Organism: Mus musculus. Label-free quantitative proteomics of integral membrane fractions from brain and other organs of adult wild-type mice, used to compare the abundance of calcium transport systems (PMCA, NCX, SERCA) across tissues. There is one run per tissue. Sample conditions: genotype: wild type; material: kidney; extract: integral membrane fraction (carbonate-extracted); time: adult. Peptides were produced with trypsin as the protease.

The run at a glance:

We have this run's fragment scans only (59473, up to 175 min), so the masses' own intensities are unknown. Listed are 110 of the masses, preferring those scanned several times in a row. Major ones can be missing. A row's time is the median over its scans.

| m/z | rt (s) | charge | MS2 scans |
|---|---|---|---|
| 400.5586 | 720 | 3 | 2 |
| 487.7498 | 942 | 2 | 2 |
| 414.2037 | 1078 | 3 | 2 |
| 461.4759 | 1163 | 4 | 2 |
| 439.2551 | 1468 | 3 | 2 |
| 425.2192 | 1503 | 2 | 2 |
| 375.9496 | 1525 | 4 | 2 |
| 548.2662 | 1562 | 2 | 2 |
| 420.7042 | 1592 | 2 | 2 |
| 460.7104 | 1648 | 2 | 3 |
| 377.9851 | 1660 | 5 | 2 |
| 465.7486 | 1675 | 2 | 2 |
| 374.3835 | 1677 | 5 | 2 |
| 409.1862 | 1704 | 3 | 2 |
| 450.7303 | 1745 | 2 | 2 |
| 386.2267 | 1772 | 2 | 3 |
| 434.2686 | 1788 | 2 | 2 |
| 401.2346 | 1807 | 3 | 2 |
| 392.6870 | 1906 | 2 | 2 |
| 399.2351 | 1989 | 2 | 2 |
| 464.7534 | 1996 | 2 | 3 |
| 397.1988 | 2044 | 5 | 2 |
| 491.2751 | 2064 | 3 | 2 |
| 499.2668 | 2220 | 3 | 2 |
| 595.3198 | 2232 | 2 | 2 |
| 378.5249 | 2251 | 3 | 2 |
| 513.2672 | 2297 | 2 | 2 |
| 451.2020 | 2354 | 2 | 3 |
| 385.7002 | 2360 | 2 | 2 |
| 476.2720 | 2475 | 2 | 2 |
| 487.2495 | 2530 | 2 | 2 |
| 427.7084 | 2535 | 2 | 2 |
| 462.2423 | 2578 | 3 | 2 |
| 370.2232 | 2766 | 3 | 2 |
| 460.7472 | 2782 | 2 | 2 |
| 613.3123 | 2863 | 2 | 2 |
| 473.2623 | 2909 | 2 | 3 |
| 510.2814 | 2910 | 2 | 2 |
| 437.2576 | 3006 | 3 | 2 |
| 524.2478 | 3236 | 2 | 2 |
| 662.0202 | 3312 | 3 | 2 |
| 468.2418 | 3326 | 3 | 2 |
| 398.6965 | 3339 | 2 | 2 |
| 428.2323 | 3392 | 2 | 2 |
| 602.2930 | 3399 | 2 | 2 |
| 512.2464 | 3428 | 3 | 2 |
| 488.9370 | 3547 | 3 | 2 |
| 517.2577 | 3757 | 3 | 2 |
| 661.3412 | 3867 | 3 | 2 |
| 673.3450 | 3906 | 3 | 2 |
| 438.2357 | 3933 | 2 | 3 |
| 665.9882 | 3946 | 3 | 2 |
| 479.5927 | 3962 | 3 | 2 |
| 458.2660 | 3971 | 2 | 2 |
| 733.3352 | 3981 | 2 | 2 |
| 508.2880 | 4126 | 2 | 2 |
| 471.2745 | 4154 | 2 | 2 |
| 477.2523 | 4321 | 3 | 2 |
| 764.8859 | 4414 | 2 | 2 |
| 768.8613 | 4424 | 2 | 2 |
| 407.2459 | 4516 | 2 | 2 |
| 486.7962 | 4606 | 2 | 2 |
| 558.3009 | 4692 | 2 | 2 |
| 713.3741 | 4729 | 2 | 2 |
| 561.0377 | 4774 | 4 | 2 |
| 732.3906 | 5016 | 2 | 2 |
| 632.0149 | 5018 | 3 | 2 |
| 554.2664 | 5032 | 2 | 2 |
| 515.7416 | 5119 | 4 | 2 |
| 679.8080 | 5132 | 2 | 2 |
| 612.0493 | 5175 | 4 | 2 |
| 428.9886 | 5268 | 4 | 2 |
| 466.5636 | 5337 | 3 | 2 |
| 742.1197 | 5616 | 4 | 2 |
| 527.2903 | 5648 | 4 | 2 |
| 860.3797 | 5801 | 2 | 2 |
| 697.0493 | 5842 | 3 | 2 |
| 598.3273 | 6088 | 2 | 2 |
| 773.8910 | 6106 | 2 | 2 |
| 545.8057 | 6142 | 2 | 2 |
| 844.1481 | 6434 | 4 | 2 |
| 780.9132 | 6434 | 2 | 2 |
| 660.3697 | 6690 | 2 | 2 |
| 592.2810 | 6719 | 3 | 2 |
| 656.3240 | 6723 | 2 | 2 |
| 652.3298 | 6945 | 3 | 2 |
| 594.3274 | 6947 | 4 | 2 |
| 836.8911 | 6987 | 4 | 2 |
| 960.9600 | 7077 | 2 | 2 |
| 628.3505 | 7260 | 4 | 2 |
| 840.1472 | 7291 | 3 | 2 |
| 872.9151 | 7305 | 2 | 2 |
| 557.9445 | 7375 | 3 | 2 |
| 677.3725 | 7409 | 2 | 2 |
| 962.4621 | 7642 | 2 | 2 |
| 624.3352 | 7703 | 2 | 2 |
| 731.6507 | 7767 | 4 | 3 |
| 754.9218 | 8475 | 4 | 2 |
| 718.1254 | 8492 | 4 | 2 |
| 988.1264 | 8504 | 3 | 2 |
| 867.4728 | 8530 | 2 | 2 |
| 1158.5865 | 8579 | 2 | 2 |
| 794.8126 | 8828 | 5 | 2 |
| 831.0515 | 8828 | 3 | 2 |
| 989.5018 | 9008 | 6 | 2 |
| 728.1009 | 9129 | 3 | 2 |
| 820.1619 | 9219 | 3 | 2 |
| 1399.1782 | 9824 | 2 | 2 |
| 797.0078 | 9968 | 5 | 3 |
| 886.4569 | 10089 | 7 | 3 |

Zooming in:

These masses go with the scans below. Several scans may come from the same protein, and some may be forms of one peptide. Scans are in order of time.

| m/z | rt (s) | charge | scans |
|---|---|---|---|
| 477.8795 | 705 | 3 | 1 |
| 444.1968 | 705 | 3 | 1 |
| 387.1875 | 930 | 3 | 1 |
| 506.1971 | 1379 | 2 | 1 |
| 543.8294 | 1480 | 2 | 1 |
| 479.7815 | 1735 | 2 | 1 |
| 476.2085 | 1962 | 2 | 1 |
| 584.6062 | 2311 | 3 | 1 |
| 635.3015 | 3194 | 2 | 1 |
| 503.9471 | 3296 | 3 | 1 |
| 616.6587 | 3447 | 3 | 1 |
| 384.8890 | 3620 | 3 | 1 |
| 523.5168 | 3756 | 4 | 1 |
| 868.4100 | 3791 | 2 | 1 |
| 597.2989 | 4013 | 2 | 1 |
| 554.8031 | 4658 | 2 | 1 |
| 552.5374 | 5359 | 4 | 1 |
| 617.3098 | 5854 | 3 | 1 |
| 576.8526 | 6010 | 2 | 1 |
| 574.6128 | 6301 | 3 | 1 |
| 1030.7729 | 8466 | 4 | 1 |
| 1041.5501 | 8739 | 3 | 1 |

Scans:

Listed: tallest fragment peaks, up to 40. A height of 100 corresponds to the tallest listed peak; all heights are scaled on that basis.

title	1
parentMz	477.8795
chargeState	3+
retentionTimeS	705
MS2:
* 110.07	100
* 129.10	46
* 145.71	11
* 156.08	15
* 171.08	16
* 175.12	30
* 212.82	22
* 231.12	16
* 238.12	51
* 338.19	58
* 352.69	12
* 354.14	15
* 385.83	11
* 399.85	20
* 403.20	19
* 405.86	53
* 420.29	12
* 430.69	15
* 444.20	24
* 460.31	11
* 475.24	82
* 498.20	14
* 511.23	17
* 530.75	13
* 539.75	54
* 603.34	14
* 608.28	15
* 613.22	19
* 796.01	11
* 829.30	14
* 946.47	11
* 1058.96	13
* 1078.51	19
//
Likeliest peptide: TDHGSESDKHYR (almost certain, 99%)
Protein: Dynamin-like GTPase OPA1, mitochondrial (Opa1, P58281)
Fragment ions: 175.12 is y1 | 338.19 is y2 | 475.24 is y3 | 238.12 is y3++ | 603.34 is y4 | 403.20 is y6++ | 511.23 is y8++ | 1078.51 is y9 | 539.75 is y9++ | 608.28 is y10++ | 405.86 is y10+++ | 444.20 is y11+++ | 354.14 is b3 | 498.20 is b5 | 829.30 is b8 | 530.75 is y9-H2O++ | 110.07 is imm(H)

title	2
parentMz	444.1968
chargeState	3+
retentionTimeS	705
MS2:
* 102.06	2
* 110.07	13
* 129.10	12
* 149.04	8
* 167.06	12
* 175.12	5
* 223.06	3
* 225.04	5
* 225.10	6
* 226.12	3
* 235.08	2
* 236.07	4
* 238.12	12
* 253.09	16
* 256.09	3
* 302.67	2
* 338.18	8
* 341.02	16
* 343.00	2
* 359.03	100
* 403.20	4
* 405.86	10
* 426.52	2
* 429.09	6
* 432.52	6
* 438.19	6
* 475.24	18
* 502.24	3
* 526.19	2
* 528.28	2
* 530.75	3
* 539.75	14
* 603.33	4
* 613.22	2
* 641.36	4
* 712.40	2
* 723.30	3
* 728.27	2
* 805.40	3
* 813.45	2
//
Compared with scan 1, this peptide measures about 101.05 Da lighter. Shared peaks include scan 1's y1, y2, y3, y3++, y4, y6++, y9++ and y10+++. Shifted by that mass: scan 1's b3 to 253.09 (b2 here).
Likeliest peptide: DHGSESDKHYR (almost certain, 99%)
Protein: Dynamin-like GTPase OPA1, mitochondrial (Opa1, P58281)
Fragment ions: 175.12 is y1 | 338.18 is y2 | 475.24 is y3 | 238.12 is y3++ | 603.33 is y4 | 805.40 is y6 | 403.20 is y6++ | 539.75 is y9++ | 405.86 is y10+++ | 253.09 is b2 | 526.19 is b5 | 613.22 is b6 | 502.24 is y8-H2O++ | 530.75 is y9-H2O++ | 235.08 is b2-H2O | 225.10 is a2 | 438.19 is parent-H2O+++ | 102.06 is imm(E) | 110.07 is imm(H)

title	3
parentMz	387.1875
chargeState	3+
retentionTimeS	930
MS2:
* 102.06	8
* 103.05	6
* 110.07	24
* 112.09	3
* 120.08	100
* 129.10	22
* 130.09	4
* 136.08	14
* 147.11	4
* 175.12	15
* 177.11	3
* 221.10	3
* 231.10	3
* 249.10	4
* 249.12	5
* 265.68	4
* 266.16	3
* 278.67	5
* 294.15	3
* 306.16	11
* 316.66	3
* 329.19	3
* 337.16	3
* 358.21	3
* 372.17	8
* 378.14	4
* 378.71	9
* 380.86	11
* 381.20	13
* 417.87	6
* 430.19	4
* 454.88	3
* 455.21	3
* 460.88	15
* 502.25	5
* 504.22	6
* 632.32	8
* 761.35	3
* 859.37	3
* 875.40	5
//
Likeliest peptide: RSHYEEGPGK (almost certain, 99%)
Protein: Cytochrome c oxidase subunit 7C, mitochondrial (Cox7c, P17665)
Fragment ions: 147.11 is y1 | 358.21 is y4 | 381.20 is b3 | 337.16 is b5++ | 859.37 is b7 | 430.19 is b7++ | 129.10 is y1-H2O | 130.09 is y1-NH3 | 761.35 is y7-H2O | 102.06 is imm(E) | 110.07 is imm(H) | 112.09 is imm(R-NH3) | 136.08 is imm(Y)

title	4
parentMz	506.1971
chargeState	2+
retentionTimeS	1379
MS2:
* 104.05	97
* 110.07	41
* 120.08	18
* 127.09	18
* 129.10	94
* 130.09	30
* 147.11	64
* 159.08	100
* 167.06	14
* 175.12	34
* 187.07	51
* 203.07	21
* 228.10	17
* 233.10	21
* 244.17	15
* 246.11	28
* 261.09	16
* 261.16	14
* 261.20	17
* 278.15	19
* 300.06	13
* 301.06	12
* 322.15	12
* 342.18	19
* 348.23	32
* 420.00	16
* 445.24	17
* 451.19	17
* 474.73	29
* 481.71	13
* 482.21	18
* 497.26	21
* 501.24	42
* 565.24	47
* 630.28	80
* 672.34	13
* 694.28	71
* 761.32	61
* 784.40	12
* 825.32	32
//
Likeliest peptide: DAMENEM[+15.9949]R (almost certain, 99%)
Protein: MICOS complex subunit Mic60 (Immt, Q8CAQ8)
Fragment ions: 175.12 is y1 | 322.15 is y2 | 451.19 is y3 | 565.24 is y4 | 694.28 is y5 | 825.32 is y6 | 187.07 is b2 | 501.24 is y4-CH4SO | 630.28 is y5-CH4SO | 761.32 is y6-CH4SO | 159.08 is a2 | 104.05 is imm(M)

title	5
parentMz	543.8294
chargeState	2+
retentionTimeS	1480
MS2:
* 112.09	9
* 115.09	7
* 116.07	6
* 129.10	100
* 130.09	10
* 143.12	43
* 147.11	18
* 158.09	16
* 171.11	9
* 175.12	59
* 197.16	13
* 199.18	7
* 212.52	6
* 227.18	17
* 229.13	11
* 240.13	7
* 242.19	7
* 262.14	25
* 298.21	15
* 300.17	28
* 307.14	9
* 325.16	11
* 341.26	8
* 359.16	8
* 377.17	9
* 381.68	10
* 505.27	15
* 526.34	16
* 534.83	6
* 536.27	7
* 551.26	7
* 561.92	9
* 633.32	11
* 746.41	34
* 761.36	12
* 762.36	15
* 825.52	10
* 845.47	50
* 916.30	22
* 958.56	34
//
Likeliest peptide: KLVLQKDDK (almost certain, 99%)
Protein: Dynamin-like GTPase OPA1, mitochondrial (Opa1, P58281)
Fragment ions: 147.11 is y1 | 262.14 is y2 | 377.17 is y3 | 633.32 is y5 | 746.41 is y6 | 845.47 is y7 | 958.56 is y8 | 242.19 is b2 | 341.26 is b3 | 825.52 is b7 | 129.10 is y1-H2O | 130.09 is y1-NH3 | 359.16 is y3-H2O | 534.83 is parent-H2O++

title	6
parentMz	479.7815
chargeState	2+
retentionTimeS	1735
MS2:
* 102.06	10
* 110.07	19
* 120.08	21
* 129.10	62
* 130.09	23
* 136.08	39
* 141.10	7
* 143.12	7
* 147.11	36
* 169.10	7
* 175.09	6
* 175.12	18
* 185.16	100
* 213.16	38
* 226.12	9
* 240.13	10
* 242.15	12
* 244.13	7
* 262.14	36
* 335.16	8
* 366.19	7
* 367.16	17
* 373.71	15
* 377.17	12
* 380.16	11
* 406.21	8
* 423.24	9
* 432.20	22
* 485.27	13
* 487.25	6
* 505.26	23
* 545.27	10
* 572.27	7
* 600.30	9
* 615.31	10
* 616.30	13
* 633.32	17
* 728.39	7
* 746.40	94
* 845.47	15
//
Against scan 5, the neutral mass is about 128.10 Da lighter. Shared peaks include that scan's y1, y2, y3, y5, y6 and y7. Moved by the same mass: that scan's b3 to 213.16 (b2 here).
Likeliest peptide: LVLQKDDK (almost certain, 99%)
Protein: Dynamin-like GTPase OPA1, mitochondrial (Opa1, P58281)
Fragment ions: 147.11 is y1 | 262.14 is y2 | 377.17 is y3 | 505.26 is y4 | 633.32 is y5 | 746.40 is y6 | 373.71 is y6++ | 845.47 is y7 | 423.24 is y7++ | 213.16 is b2 | 129.10 is y1-H2O | 130.09 is y1-NH3 | 244.13 is y2-H2O | 487.25 is y4-H2O | 615.31 is y5-H2O | 616.30 is y5-NH3 | 728.39 is y6-H2O | 185.16 is a2 | 242.15 is internal LQ | 485.27 is internal LQKD

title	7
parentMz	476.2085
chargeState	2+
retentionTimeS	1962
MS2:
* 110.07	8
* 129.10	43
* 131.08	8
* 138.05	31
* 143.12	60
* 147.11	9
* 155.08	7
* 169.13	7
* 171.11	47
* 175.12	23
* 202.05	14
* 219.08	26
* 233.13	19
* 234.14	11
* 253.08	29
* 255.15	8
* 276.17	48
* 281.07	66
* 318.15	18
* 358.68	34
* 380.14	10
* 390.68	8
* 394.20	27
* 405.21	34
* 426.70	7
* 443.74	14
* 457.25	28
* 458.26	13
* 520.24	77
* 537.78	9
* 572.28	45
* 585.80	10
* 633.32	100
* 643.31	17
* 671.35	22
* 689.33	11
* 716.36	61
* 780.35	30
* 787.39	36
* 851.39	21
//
Likeliest peptide: C[+39.9949]HVDGGAPR (more likely than not, 75%) or something unlisted (less likely, 25%)
Protein: Intercellular adhesion molecule 1 (Icam1, P13597), if the peptide is right
Fragment ions: 175.12 is y1 | 457.25 is y5 | 572.28 is y6 | 671.35 is y7 | 281.07 is b2 | 380.14 is b3 | 255.15 is y2-NH3 | 253.08 is a2 | 110.07 is imm(H)

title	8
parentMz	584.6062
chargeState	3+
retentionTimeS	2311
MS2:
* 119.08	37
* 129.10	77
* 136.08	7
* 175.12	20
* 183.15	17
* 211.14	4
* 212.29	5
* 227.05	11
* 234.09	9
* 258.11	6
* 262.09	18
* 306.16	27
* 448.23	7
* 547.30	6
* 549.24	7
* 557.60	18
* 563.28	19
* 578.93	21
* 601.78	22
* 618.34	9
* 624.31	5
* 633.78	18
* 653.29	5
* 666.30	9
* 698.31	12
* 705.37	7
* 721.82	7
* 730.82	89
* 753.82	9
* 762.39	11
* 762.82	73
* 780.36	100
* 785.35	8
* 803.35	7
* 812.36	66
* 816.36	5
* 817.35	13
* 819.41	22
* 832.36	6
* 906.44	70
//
Likeliest peptide: KVEEVRDAM[+15.9949]ENEMR (almost certain, 99%)
Protein: MICOS complex subunit Mic60 (Immt, Q8CAQ8)
Fragment ions: 175.12 is y1 | 306.16 is y2 | 549.24 is y4 | 633.78 is y10++ | 698.31 is y11++ | 762.82 is y12++ | 812.36 is y13++ | 832.36 is y7-CH4SO | 601.78 is y10-CH4SO++ | 666.30 is y11-CH4SO++ | 730.82 is y12-CH4SO++ | 753.82 is y12-H2O++ | 780.36 is y13-CH4SO++ | 803.35 is y13-H2O++ | 211.14 is b2-NH3 | 563.28 is parent-CH4SO+++ | 578.93 is parent-NH3+++
Likely co-fragmented peptide: TC[+57.0215]SGGSAVLC[+57.0215]R, charge 2, m/z 584.27; its peaks: 262.09 is b2 | 448.23 is y3 | 547.30 is y4 | 618.34 is y5 | 705.37 is y6 | 762.39 is y7 | 819.41 is y8 | 906.44 is y9

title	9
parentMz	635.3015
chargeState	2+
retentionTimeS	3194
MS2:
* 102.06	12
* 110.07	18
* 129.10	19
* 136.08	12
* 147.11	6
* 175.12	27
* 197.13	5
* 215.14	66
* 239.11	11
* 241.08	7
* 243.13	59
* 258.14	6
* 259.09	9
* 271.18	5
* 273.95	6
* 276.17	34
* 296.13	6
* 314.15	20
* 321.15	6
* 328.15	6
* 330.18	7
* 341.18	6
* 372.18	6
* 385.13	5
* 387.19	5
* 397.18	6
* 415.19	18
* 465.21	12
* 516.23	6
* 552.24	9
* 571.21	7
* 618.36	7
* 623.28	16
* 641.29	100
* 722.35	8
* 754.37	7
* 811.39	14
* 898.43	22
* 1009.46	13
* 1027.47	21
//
Likeliest peptide: LEESGLPETHSA (almost certain, 99%)
Protein: Solute carrier family 35 member F2 (Slc35f2, Q7TML3)
Fragment ions: 314.15 is y3 | 415.19 is y4 | 641.29 is y6 | 321.15 is y6++ | 754.37 is y7 | 811.39 is y8 | 898.43 is y9 | 1027.47 is y10 | 243.13 is b2 | 372.18 is b3 | 516.23 is b5 | 296.13 is y3-H2O | 397.18 is y4-H2O | 623.28 is y6-H2O | 1009.46 is y10-H2O | 215.14 is a2 | 239.11 is internal TH | 241.08 is internal EE-H2O | 258.14 is internal SGL | 259.09 is internal EE | 328.15 is internal PET | 387.19 is internal ESGL | 465.21 is internal PETH | 552.24 is internal PETHS | 102.06 is imm(E) | 110.07 is imm(H)

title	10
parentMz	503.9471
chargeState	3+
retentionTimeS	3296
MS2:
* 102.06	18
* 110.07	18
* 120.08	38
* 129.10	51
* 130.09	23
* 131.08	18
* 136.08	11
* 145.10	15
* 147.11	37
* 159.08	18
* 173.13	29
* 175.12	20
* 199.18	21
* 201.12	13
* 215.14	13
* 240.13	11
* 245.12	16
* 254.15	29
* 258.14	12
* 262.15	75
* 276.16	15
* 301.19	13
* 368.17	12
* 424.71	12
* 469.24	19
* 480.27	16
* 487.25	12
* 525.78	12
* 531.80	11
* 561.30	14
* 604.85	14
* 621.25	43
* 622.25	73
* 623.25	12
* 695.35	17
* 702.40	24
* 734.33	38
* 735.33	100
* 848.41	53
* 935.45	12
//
Likeliest peptide: ATEKQHIELALEK (almost certain, 99%)
Protein: MICOS complex subunit Mic60 (Immt, Q8CAQ8)
Fragment ions: 147.11 is y1 | 702.40 is y6 | 604.85 is y10++ | 480.27 is y12+++ | 695.35 is b6 | 469.24 is b8++ | 525.78 is b9++ | 561.30 is b10++ | 129.10 is y1-H2O | 130.09 is y1-NH3 | 258.14 is y2-H2O | 531.80 is y9-H2O++ | 145.10 is a2 | 487.25 is internal TEKQ | 102.06 is imm(E) | 110.07 is imm(H)

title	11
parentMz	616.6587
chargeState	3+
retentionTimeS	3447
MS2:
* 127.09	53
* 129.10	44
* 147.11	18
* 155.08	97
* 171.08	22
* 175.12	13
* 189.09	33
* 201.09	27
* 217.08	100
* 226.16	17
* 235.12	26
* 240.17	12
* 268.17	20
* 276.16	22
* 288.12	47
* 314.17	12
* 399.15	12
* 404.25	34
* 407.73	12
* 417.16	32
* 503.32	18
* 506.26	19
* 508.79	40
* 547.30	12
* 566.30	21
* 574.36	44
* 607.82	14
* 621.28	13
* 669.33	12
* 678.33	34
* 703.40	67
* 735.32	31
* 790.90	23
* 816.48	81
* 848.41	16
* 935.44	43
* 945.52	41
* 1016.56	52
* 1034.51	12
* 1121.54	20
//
Likeliest peptide: GPLPKPHSVSLNDTETR (almost certain, 99%)
Protein: Vesicle-associated membrane protein-associated protein A (Vapa, Q9WV55)
Fragment ions: 175.12 is y1 | 276.16 is y2 | 506.26 is y4 | 621.28 is y5 | 735.32 is y6 | 848.41 is y7 | 935.44 is y8 | 1034.51 is y9 | 1121.54 is y10 | 678.33 is y12++ | 790.90 is y14++ | 155.08 is b2 | 268.17 is b3 | 407.73 is b8++ | 669.33 is y12-H2O++ | 127.09 is a2 | 240.17 is a3 | 547.30 is internal PKPHS

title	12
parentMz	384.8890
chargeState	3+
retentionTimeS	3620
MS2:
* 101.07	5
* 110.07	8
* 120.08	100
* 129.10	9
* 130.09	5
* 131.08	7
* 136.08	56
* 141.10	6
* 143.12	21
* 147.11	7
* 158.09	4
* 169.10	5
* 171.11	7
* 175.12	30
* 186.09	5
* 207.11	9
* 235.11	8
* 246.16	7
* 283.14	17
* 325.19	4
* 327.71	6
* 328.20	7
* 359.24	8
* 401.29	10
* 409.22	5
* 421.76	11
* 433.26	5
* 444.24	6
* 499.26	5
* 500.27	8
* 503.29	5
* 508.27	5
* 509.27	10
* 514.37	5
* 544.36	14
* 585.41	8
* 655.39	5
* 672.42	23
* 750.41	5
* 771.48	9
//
Likeliest peptide: FYAVQK[+57.0215]LAR (highly likely, 90%)
Protein: MICOS complex subunit Mic60 (Immt, Q8CAQ8)
Fragment ions: 175.12 is y1 | 246.16 is y2 | 359.24 is y3 | 544.36 is y4 | 672.42 is y5 | 771.48 is y6 | 421.76 is y7++ | 503.29 is y8++ | 158.09 is y1-NH3 | 655.39 is y5-NH3 | 328.20 is y5-NH3++ | 283.14 is a2 | 143.12 is internal AV-CO | 171.11 is internal AV | 207.11 is internal YA-CO | 235.11 is internal YA | 101.07 is imm(Q) | 120.08 is imm(F) | 136.08 is imm(Y)

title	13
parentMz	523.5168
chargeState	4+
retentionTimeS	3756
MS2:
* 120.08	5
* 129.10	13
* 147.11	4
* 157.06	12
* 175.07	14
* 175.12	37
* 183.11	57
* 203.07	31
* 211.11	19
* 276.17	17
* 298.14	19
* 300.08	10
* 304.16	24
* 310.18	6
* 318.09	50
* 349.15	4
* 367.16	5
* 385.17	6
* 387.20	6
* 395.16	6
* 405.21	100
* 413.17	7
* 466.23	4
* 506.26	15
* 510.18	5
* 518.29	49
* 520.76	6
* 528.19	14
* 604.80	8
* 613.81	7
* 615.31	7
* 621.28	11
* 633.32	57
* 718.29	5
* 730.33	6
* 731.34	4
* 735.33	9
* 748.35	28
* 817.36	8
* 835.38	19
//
Against scan 11, the neutral mass is about 243.08 Da heavier. Recurring here: that scan's y1, y2, y4, y5 and y6.
Likeliest peptide: QDGPLPKPHSVSLNDTETR (highly likely, 90%)
Protein: Vesicle-associated membrane protein-associated protein A (Vapa, Q9WV55)
Fragment ions: 175.12 is y1 | 276.17 is y2 | 405.21 is y3 | 506.26 is y4 | 621.28 is y5 | 735.33 is y6 | 387.20 is y3-H2O | 520.76 is b10-NH3++ | 613.81 is b12-NH3++

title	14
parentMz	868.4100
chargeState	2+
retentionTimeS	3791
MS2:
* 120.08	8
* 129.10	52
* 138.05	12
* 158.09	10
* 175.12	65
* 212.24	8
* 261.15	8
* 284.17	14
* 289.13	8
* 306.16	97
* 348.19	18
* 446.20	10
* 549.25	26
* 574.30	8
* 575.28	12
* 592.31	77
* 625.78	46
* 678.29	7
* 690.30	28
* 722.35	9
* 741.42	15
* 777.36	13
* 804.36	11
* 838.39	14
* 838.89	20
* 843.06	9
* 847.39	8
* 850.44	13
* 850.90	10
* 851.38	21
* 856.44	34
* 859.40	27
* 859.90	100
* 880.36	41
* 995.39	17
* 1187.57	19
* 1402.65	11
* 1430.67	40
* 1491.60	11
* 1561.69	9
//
Relative to scan 8, this peptide measures about 15.99 Da lighter. Shared peaks include scan 8's y1, y2 and y4. Shifted by that mass, divided by the ion's charge: that scan's y10++ to 625.78, y11++ to 690.30, y13++ to 804.36.
Likeliest peptide: KVEEVRDAMENEMR (almost certain, 99%)
Protein: MICOS complex subunit Mic60 (Immt, Q8CAQ8)
Fragment ions: 175.12 is y1 | 306.16 is y2 | 549.25 is y4 | 678.29 is y5 | 880.36 is y7 | 995.39 is y8 | 625.78 is y10++ | 690.30 is y11++ | 804.36 is y13++ | 741.42 is b6 | 856.44 is b7 | 1187.57 is b10 | 1430.67 is b12 | 1561.69 is b13 | 158.09 is y1-NH3 | 289.13 is y2-NH3 | 1491.60 is y12-NH3 | 1402.65 is a12 | 859.40 is parent-H2O++ | 859.90 is parent-NH3++

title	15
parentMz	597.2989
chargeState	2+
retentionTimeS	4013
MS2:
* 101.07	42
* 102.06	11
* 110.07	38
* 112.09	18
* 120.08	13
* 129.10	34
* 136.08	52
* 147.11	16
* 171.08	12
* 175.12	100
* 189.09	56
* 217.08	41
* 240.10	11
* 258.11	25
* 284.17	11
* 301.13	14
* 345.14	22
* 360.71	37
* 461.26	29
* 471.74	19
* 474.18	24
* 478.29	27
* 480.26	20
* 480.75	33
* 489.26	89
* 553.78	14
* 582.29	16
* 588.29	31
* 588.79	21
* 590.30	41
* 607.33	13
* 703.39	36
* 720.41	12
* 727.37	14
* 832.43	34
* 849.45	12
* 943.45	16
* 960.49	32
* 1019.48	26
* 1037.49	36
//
Likeliest peptide: SEQELEFRR (almost certain, 99%)
Protein: MICOS complex subunit Mic60 (Immt, Q8CAQ8)
Fragment ions: 175.12 is y1 | 478.29 is y3 | 607.33 is y4 | 720.41 is y5 | 360.71 is y5++ | 849.45 is y6 | 489.26 is y7++ | 553.78 is y8++ | 217.08 is b2 | 345.14 is b3 | 474.18 is b4 | 1019.48 is b8 | 461.26 is y3-NH3 | 590.30 is y4-NH3 | 703.39 is y5-NH3 | 832.43 is y6-NH3 | 960.49 is y7-NH3 | 480.26 is y7-H2O++ | 480.75 is y7-NH3++ | 189.09 is a2 | 588.29 is parent-H2O++ | 588.79 is parent-NH3++ | 240.10 is internal EQ-H2O | 258.11 is internal EQ | 101.07 is imm(Q) | 102.06 is imm(E) | 112.09 is imm(R-NH3) | 120.08 is imm(F)

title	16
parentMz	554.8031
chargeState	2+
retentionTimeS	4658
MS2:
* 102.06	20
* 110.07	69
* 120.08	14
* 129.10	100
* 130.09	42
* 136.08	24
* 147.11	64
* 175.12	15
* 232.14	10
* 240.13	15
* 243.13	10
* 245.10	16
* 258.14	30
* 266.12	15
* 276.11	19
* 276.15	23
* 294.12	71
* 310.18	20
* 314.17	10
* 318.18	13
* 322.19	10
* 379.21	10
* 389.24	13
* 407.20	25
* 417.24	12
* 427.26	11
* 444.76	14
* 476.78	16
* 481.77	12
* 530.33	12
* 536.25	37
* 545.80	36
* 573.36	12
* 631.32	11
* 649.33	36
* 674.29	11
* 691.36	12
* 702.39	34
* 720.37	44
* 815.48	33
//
Relative to scan 10, the neutral mass is about 401.23 Da lighter. Shared peaks include that scan's y1 and y6. Shifted by that mass: that scan's b6 to 294.12 (b2 here).
Likeliest peptide: [+27.9949]-QHIELALEK (highly likely, 90%)
Protein: MICOS complex subunit Mic60 (Immt, Q8CAQ8)
Fragment ions: 147.11 is y1 | 276.15 is y2 | 389.24 is y3 | 573.36 is y5 | 702.39 is y6 | 815.48 is y7 | 476.78 is y8++ | 294.12 is b2 | 407.20 is b3 | 536.25 is b4 | 649.33 is b5 | 720.37 is b6 | 129.10 is y1-H2O | 130.09 is y1-NH3 | 258.14 is y2-H2O | 276.11 is b2-H2O | 631.32 is b5-H2O | 266.12 is a2 | 379.21 is a3 | 545.80 is parent-H2O++ | 243.13 is internal IE | 314.17 is internal ELA | 102.06 is imm(E) | 110.07 is imm(H)

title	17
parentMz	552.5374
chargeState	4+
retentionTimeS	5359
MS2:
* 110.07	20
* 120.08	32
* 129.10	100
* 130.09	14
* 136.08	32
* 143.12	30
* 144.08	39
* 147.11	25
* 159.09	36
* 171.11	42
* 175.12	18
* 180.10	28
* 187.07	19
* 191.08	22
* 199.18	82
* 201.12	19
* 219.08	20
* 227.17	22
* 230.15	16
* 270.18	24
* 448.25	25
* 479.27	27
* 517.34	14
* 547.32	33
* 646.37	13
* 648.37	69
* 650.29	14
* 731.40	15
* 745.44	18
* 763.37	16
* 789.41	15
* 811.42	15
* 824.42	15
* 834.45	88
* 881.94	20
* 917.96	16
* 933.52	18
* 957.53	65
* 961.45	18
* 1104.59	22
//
Likeliest peptide: ILM[+15.9949]ADADGATKFPDVEKLEK (almost certain, 99%)
Protein: Dolichyl-phosphate beta-glucosyltransferase (Alg5, Q9DB25)
Fragment ions: 147.11 is y1 | 517.34 is y4 | 646.37 is y5 | 745.44 is y6 | 957.53 is y8 | 479.27 is y8++ | 1104.59 is y9 | 731.40 is y13++ | 824.42 is y15++ | 881.94 is y16++ | 227.17 is b2 | 129.10 is y1-H2O | 130.09 is y1-NH3 | 199.18 is a2 | 448.25 is internal ATKF | 120.08 is imm(F)

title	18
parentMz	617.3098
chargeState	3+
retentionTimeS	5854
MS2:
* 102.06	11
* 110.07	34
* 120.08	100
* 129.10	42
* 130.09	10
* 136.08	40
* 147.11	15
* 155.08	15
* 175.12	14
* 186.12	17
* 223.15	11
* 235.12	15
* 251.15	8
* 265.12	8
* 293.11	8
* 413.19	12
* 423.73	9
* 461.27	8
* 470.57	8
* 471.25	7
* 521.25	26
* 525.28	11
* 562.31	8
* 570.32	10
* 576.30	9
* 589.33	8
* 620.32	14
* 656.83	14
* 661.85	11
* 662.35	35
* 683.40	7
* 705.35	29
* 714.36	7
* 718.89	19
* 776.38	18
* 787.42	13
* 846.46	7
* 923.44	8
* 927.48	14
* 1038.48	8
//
Likeliest peptide: NVKEVLEDFAEDGEKK (almost certain, 99%)
Protein: Dynamin-like GTPase OPA1, mitochondrial (Opa1, P58281)
Fragment ions: 147.11 is y1 | 461.27 is y4 | 576.30 is y5 | 705.35 is y6 | 776.38 is y7 | 923.44 is y8 | 1038.48 is y9 | 471.25 is b4 | 570.32 is b5 | 683.40 is b6 | 927.48 is b8 | 129.10 is y1-H2O | 130.09 is y1-NH3 | 186.12 is a2 | 102.06 is imm(E) | 120.08 is imm(F)

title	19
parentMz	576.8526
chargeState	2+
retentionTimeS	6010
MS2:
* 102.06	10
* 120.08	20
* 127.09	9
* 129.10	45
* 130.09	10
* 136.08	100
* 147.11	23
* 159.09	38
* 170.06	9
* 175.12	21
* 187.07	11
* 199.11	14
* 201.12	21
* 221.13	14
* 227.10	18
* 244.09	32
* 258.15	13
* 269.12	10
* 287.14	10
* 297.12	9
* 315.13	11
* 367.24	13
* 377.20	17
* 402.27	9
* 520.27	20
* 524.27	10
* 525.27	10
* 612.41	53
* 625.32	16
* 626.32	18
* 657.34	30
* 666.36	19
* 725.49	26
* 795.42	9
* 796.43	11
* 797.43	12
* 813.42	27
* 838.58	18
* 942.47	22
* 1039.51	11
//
Likeliest peptide: ADGALLPIGVVK (almost certain, 99%)
Protein: Intercellular adhesion molecule 1 (Icam1, P13597)
Fragment ions: 147.11 is y1 | 402.27 is y4 | 612.41 is y6 | 725.49 is y7 | 838.58 is y8 | 187.07 is b2 | 244.09 is b3 | 315.13 is b4 | 129.10 is y1-H2O | 130.09 is y1-NH3 | 297.12 is b4-H2O | 287.14 is a4 | 367.24 is internal PIGV

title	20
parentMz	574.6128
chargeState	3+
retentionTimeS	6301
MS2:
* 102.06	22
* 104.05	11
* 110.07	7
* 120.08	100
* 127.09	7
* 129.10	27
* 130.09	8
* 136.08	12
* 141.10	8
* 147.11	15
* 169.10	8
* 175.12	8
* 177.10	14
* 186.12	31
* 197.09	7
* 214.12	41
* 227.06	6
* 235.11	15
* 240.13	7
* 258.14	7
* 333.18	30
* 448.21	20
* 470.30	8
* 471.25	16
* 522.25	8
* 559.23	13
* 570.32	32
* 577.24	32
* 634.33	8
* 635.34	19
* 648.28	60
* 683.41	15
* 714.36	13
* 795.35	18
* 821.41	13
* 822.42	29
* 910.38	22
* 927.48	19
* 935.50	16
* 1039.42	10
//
Against scan 18, the neutral mass is about 128.09 Da lighter. The peaks in common include scan 18's b4, b5, b6, b8 and y1. Shifted by that mass: that scan's y4 to 333.18 (y3 here), y5 to 448.21 (y4 here), y6 to 577.24 (y5 here), y7 to 648.28 (y6 here), y8 to 795.35 (y7 here).
Likeliest peptide: NVKEVLEDFAEDGEK (almost certain, 99%)
Protein: Dynamin-like GTPase OPA1, mitochondrial (Opa1, P58281)
Fragment ions: 147.11 is y1 | 333.18 is y3 | 448.21 is y4 | 577.24 is y5 | 648.28 is y6 | 795.35 is y7 | 910.38 is y8 | 1039.42 is y9 | 214.12 is b2 | 471.25 is b4 | 570.32 is b5 | 683.41 is b6 | 927.48 is b8 | 129.10 is y1-H2O | 130.09 is y1-NH3 | 258.14 is y2-H2O | 559.23 is y5-H2O | 197.09 is b2-NH3 | 186.12 is a2 | 470.30 is internal KEVL | 102.06 is imm(E) | 120.08 is imm(F)

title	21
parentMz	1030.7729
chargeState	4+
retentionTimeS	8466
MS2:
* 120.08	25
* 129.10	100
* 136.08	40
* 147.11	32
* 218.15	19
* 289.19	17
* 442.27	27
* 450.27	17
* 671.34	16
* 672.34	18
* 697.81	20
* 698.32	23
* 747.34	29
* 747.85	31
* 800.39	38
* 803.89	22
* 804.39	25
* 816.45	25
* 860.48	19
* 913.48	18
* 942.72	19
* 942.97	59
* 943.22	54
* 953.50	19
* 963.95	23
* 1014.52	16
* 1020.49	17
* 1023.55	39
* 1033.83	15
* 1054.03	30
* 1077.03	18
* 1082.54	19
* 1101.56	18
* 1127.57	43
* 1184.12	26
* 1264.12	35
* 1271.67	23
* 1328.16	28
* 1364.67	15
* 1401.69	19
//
Likeliest peptide: [-17.0265]-QLKPPAELYPEDINTFKLLSYASYC[+57.0215]IEHGDLELAAK (highly likely, 90%)
Protein: MICOS complex subunit Mic60 (Immt, Q8CAQ8)
Fragment ions: 147.11 is y1 | 218.15 is y2 | 289.19 is y3 | 816.45 is y8 | 953.50 is y9 | 1082.54 is y10 | 963.95 is y17++ | 1020.49 is y18++ | 1077.03 is y19++ | 942.72 is y33++++ | 450.27 is b4 | 860.48 is b8 | 1023.55 is b9 | 1364.67 is b12 | 129.10 is y1-H2O | 671.34 is internal PPAELY | 120.08 is imm(F) | 136.08 is imm(Y) | 942.97 is y33++++ iso1 | 943.22 is y33++++ iso2

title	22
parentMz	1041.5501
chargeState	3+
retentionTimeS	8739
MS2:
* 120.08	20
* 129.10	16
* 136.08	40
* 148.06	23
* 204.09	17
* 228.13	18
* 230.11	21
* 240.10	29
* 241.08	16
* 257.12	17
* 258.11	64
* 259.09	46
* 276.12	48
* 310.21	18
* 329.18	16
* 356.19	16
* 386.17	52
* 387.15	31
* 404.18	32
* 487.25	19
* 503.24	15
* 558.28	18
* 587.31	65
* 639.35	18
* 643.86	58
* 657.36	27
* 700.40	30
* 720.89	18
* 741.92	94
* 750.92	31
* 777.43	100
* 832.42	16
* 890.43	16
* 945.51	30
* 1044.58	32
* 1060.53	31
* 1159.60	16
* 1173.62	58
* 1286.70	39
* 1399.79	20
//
Likeliest peptide: MTLETKQIVEILTAYASAVGIGTTQVQQE (almost certain, 99%)
Protein: MICOS complex subunit Mic60 (Immt, Q8CAQ8)
Fragment ions: 148.06 is y1 | 276.12 is y2 | 404.18 is y3 | 503.24 is y4 | 890.43 is y8 | 1060.53 is y10 | 1159.60 is y11 | 832.42 is b7 | 945.51 is b8 | 1044.58 is b9 | 1173.62 is b10 | 587.31 is b10++ | 1286.70 is b11 | 643.86 is b11++ | 1399.79 is b12 | 700.40 is b12++ | 750.92 is b13++ | 258.11 is y2-H2O | 259.09 is y2-NH3 | 386.17 is y3-H2O | 387.15 is y3-NH3 | 741.92 is b13-H2O++ | 777.43 is b14-H2O++ | 228.13 is internal QV | 230.11 is internal TQ | 257.12 is internal QQ | 329.18 is internal TQV | 356.19 is internal QVQ | 487.25 is internal ETKQ | 136.08 is imm(Y)

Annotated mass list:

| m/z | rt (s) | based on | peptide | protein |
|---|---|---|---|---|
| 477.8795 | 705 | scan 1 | TDHGSESDKHYR | Opa1 |
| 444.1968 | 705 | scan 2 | DHGSESDKHYR | Opa1 |
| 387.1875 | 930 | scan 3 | RSHYEEGPGK | Cox7c |
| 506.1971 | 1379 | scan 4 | DAMENEM[+15.9949]R | Immt |
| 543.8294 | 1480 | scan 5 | KLVLQKDDK | Opa1 |
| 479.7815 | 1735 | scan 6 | LVLQKDDK | Opa1 |
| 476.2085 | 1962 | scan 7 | C[+39.9949]HVDGGAPR (uncertain) | Icam1, if the peptide is right |
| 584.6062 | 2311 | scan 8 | KVEEVRDAM[+15.9949]ENEMR | Immt |
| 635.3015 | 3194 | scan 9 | LEESGLPETHSA | Slc35f2 |
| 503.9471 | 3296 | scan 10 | ATEKQHIELALEK | Immt |
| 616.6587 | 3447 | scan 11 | GPLPKPHSVSLNDTETR | Vapa |
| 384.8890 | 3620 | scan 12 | FYAVQK[+57.0215]LAR | Immt |
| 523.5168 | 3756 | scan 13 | QDGPLPKPHSVSLNDTETR | Vapa |
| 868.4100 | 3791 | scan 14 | KVEEVRDAMENEMR | Immt |
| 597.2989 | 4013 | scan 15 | SEQELEFRR | Immt |
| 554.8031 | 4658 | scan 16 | [+27.9949]-QHIELALEK | Immt |
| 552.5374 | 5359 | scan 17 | ILM[+15.9949]ADADGATKFPDVEKLEK | Alg5 |
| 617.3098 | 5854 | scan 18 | NVKEVLEDFAEDGEKK | Opa1 |
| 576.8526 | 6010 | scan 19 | ADGALLPIGVVK | Icam1 |
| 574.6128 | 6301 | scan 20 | NVKEVLEDFAEDGEK | Opa1 |
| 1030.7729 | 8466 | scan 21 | [-17.0265]-QLKPPAELYPEDINTFKLLSYASYC[+57.0215]IEHGDLELAAK | Immt |
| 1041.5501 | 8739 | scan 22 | MTLETKQIVEILTAYASAVGIGTTQVQQE | Immt |

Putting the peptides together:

- Scans 1, 2, 5, 6, 18 and 20: 6 peptides of Dynamin-like GTPase OPA1, mitochondrial (Opa1, P58281). These scans cover residues 196-207, 245-253 and 909-924 of its 960 residues.
- Scans 4, 8, 10, 12, 14, 15, 16, 21 and 22: 8 peptides of MICOS complex subunit Mic60 (Immt, Q8CAQ8). These scans cover residues 423-435, 466-479, 517-525, 634-642, 672-707 and 729-757 of its 757 residues.
- Scans 11 and 13: 2 peptides of Vesicle-associated membrane protein-associated protein A (Vapa, Q9WV55). These scans cover residues 155-173 of its 249 residues.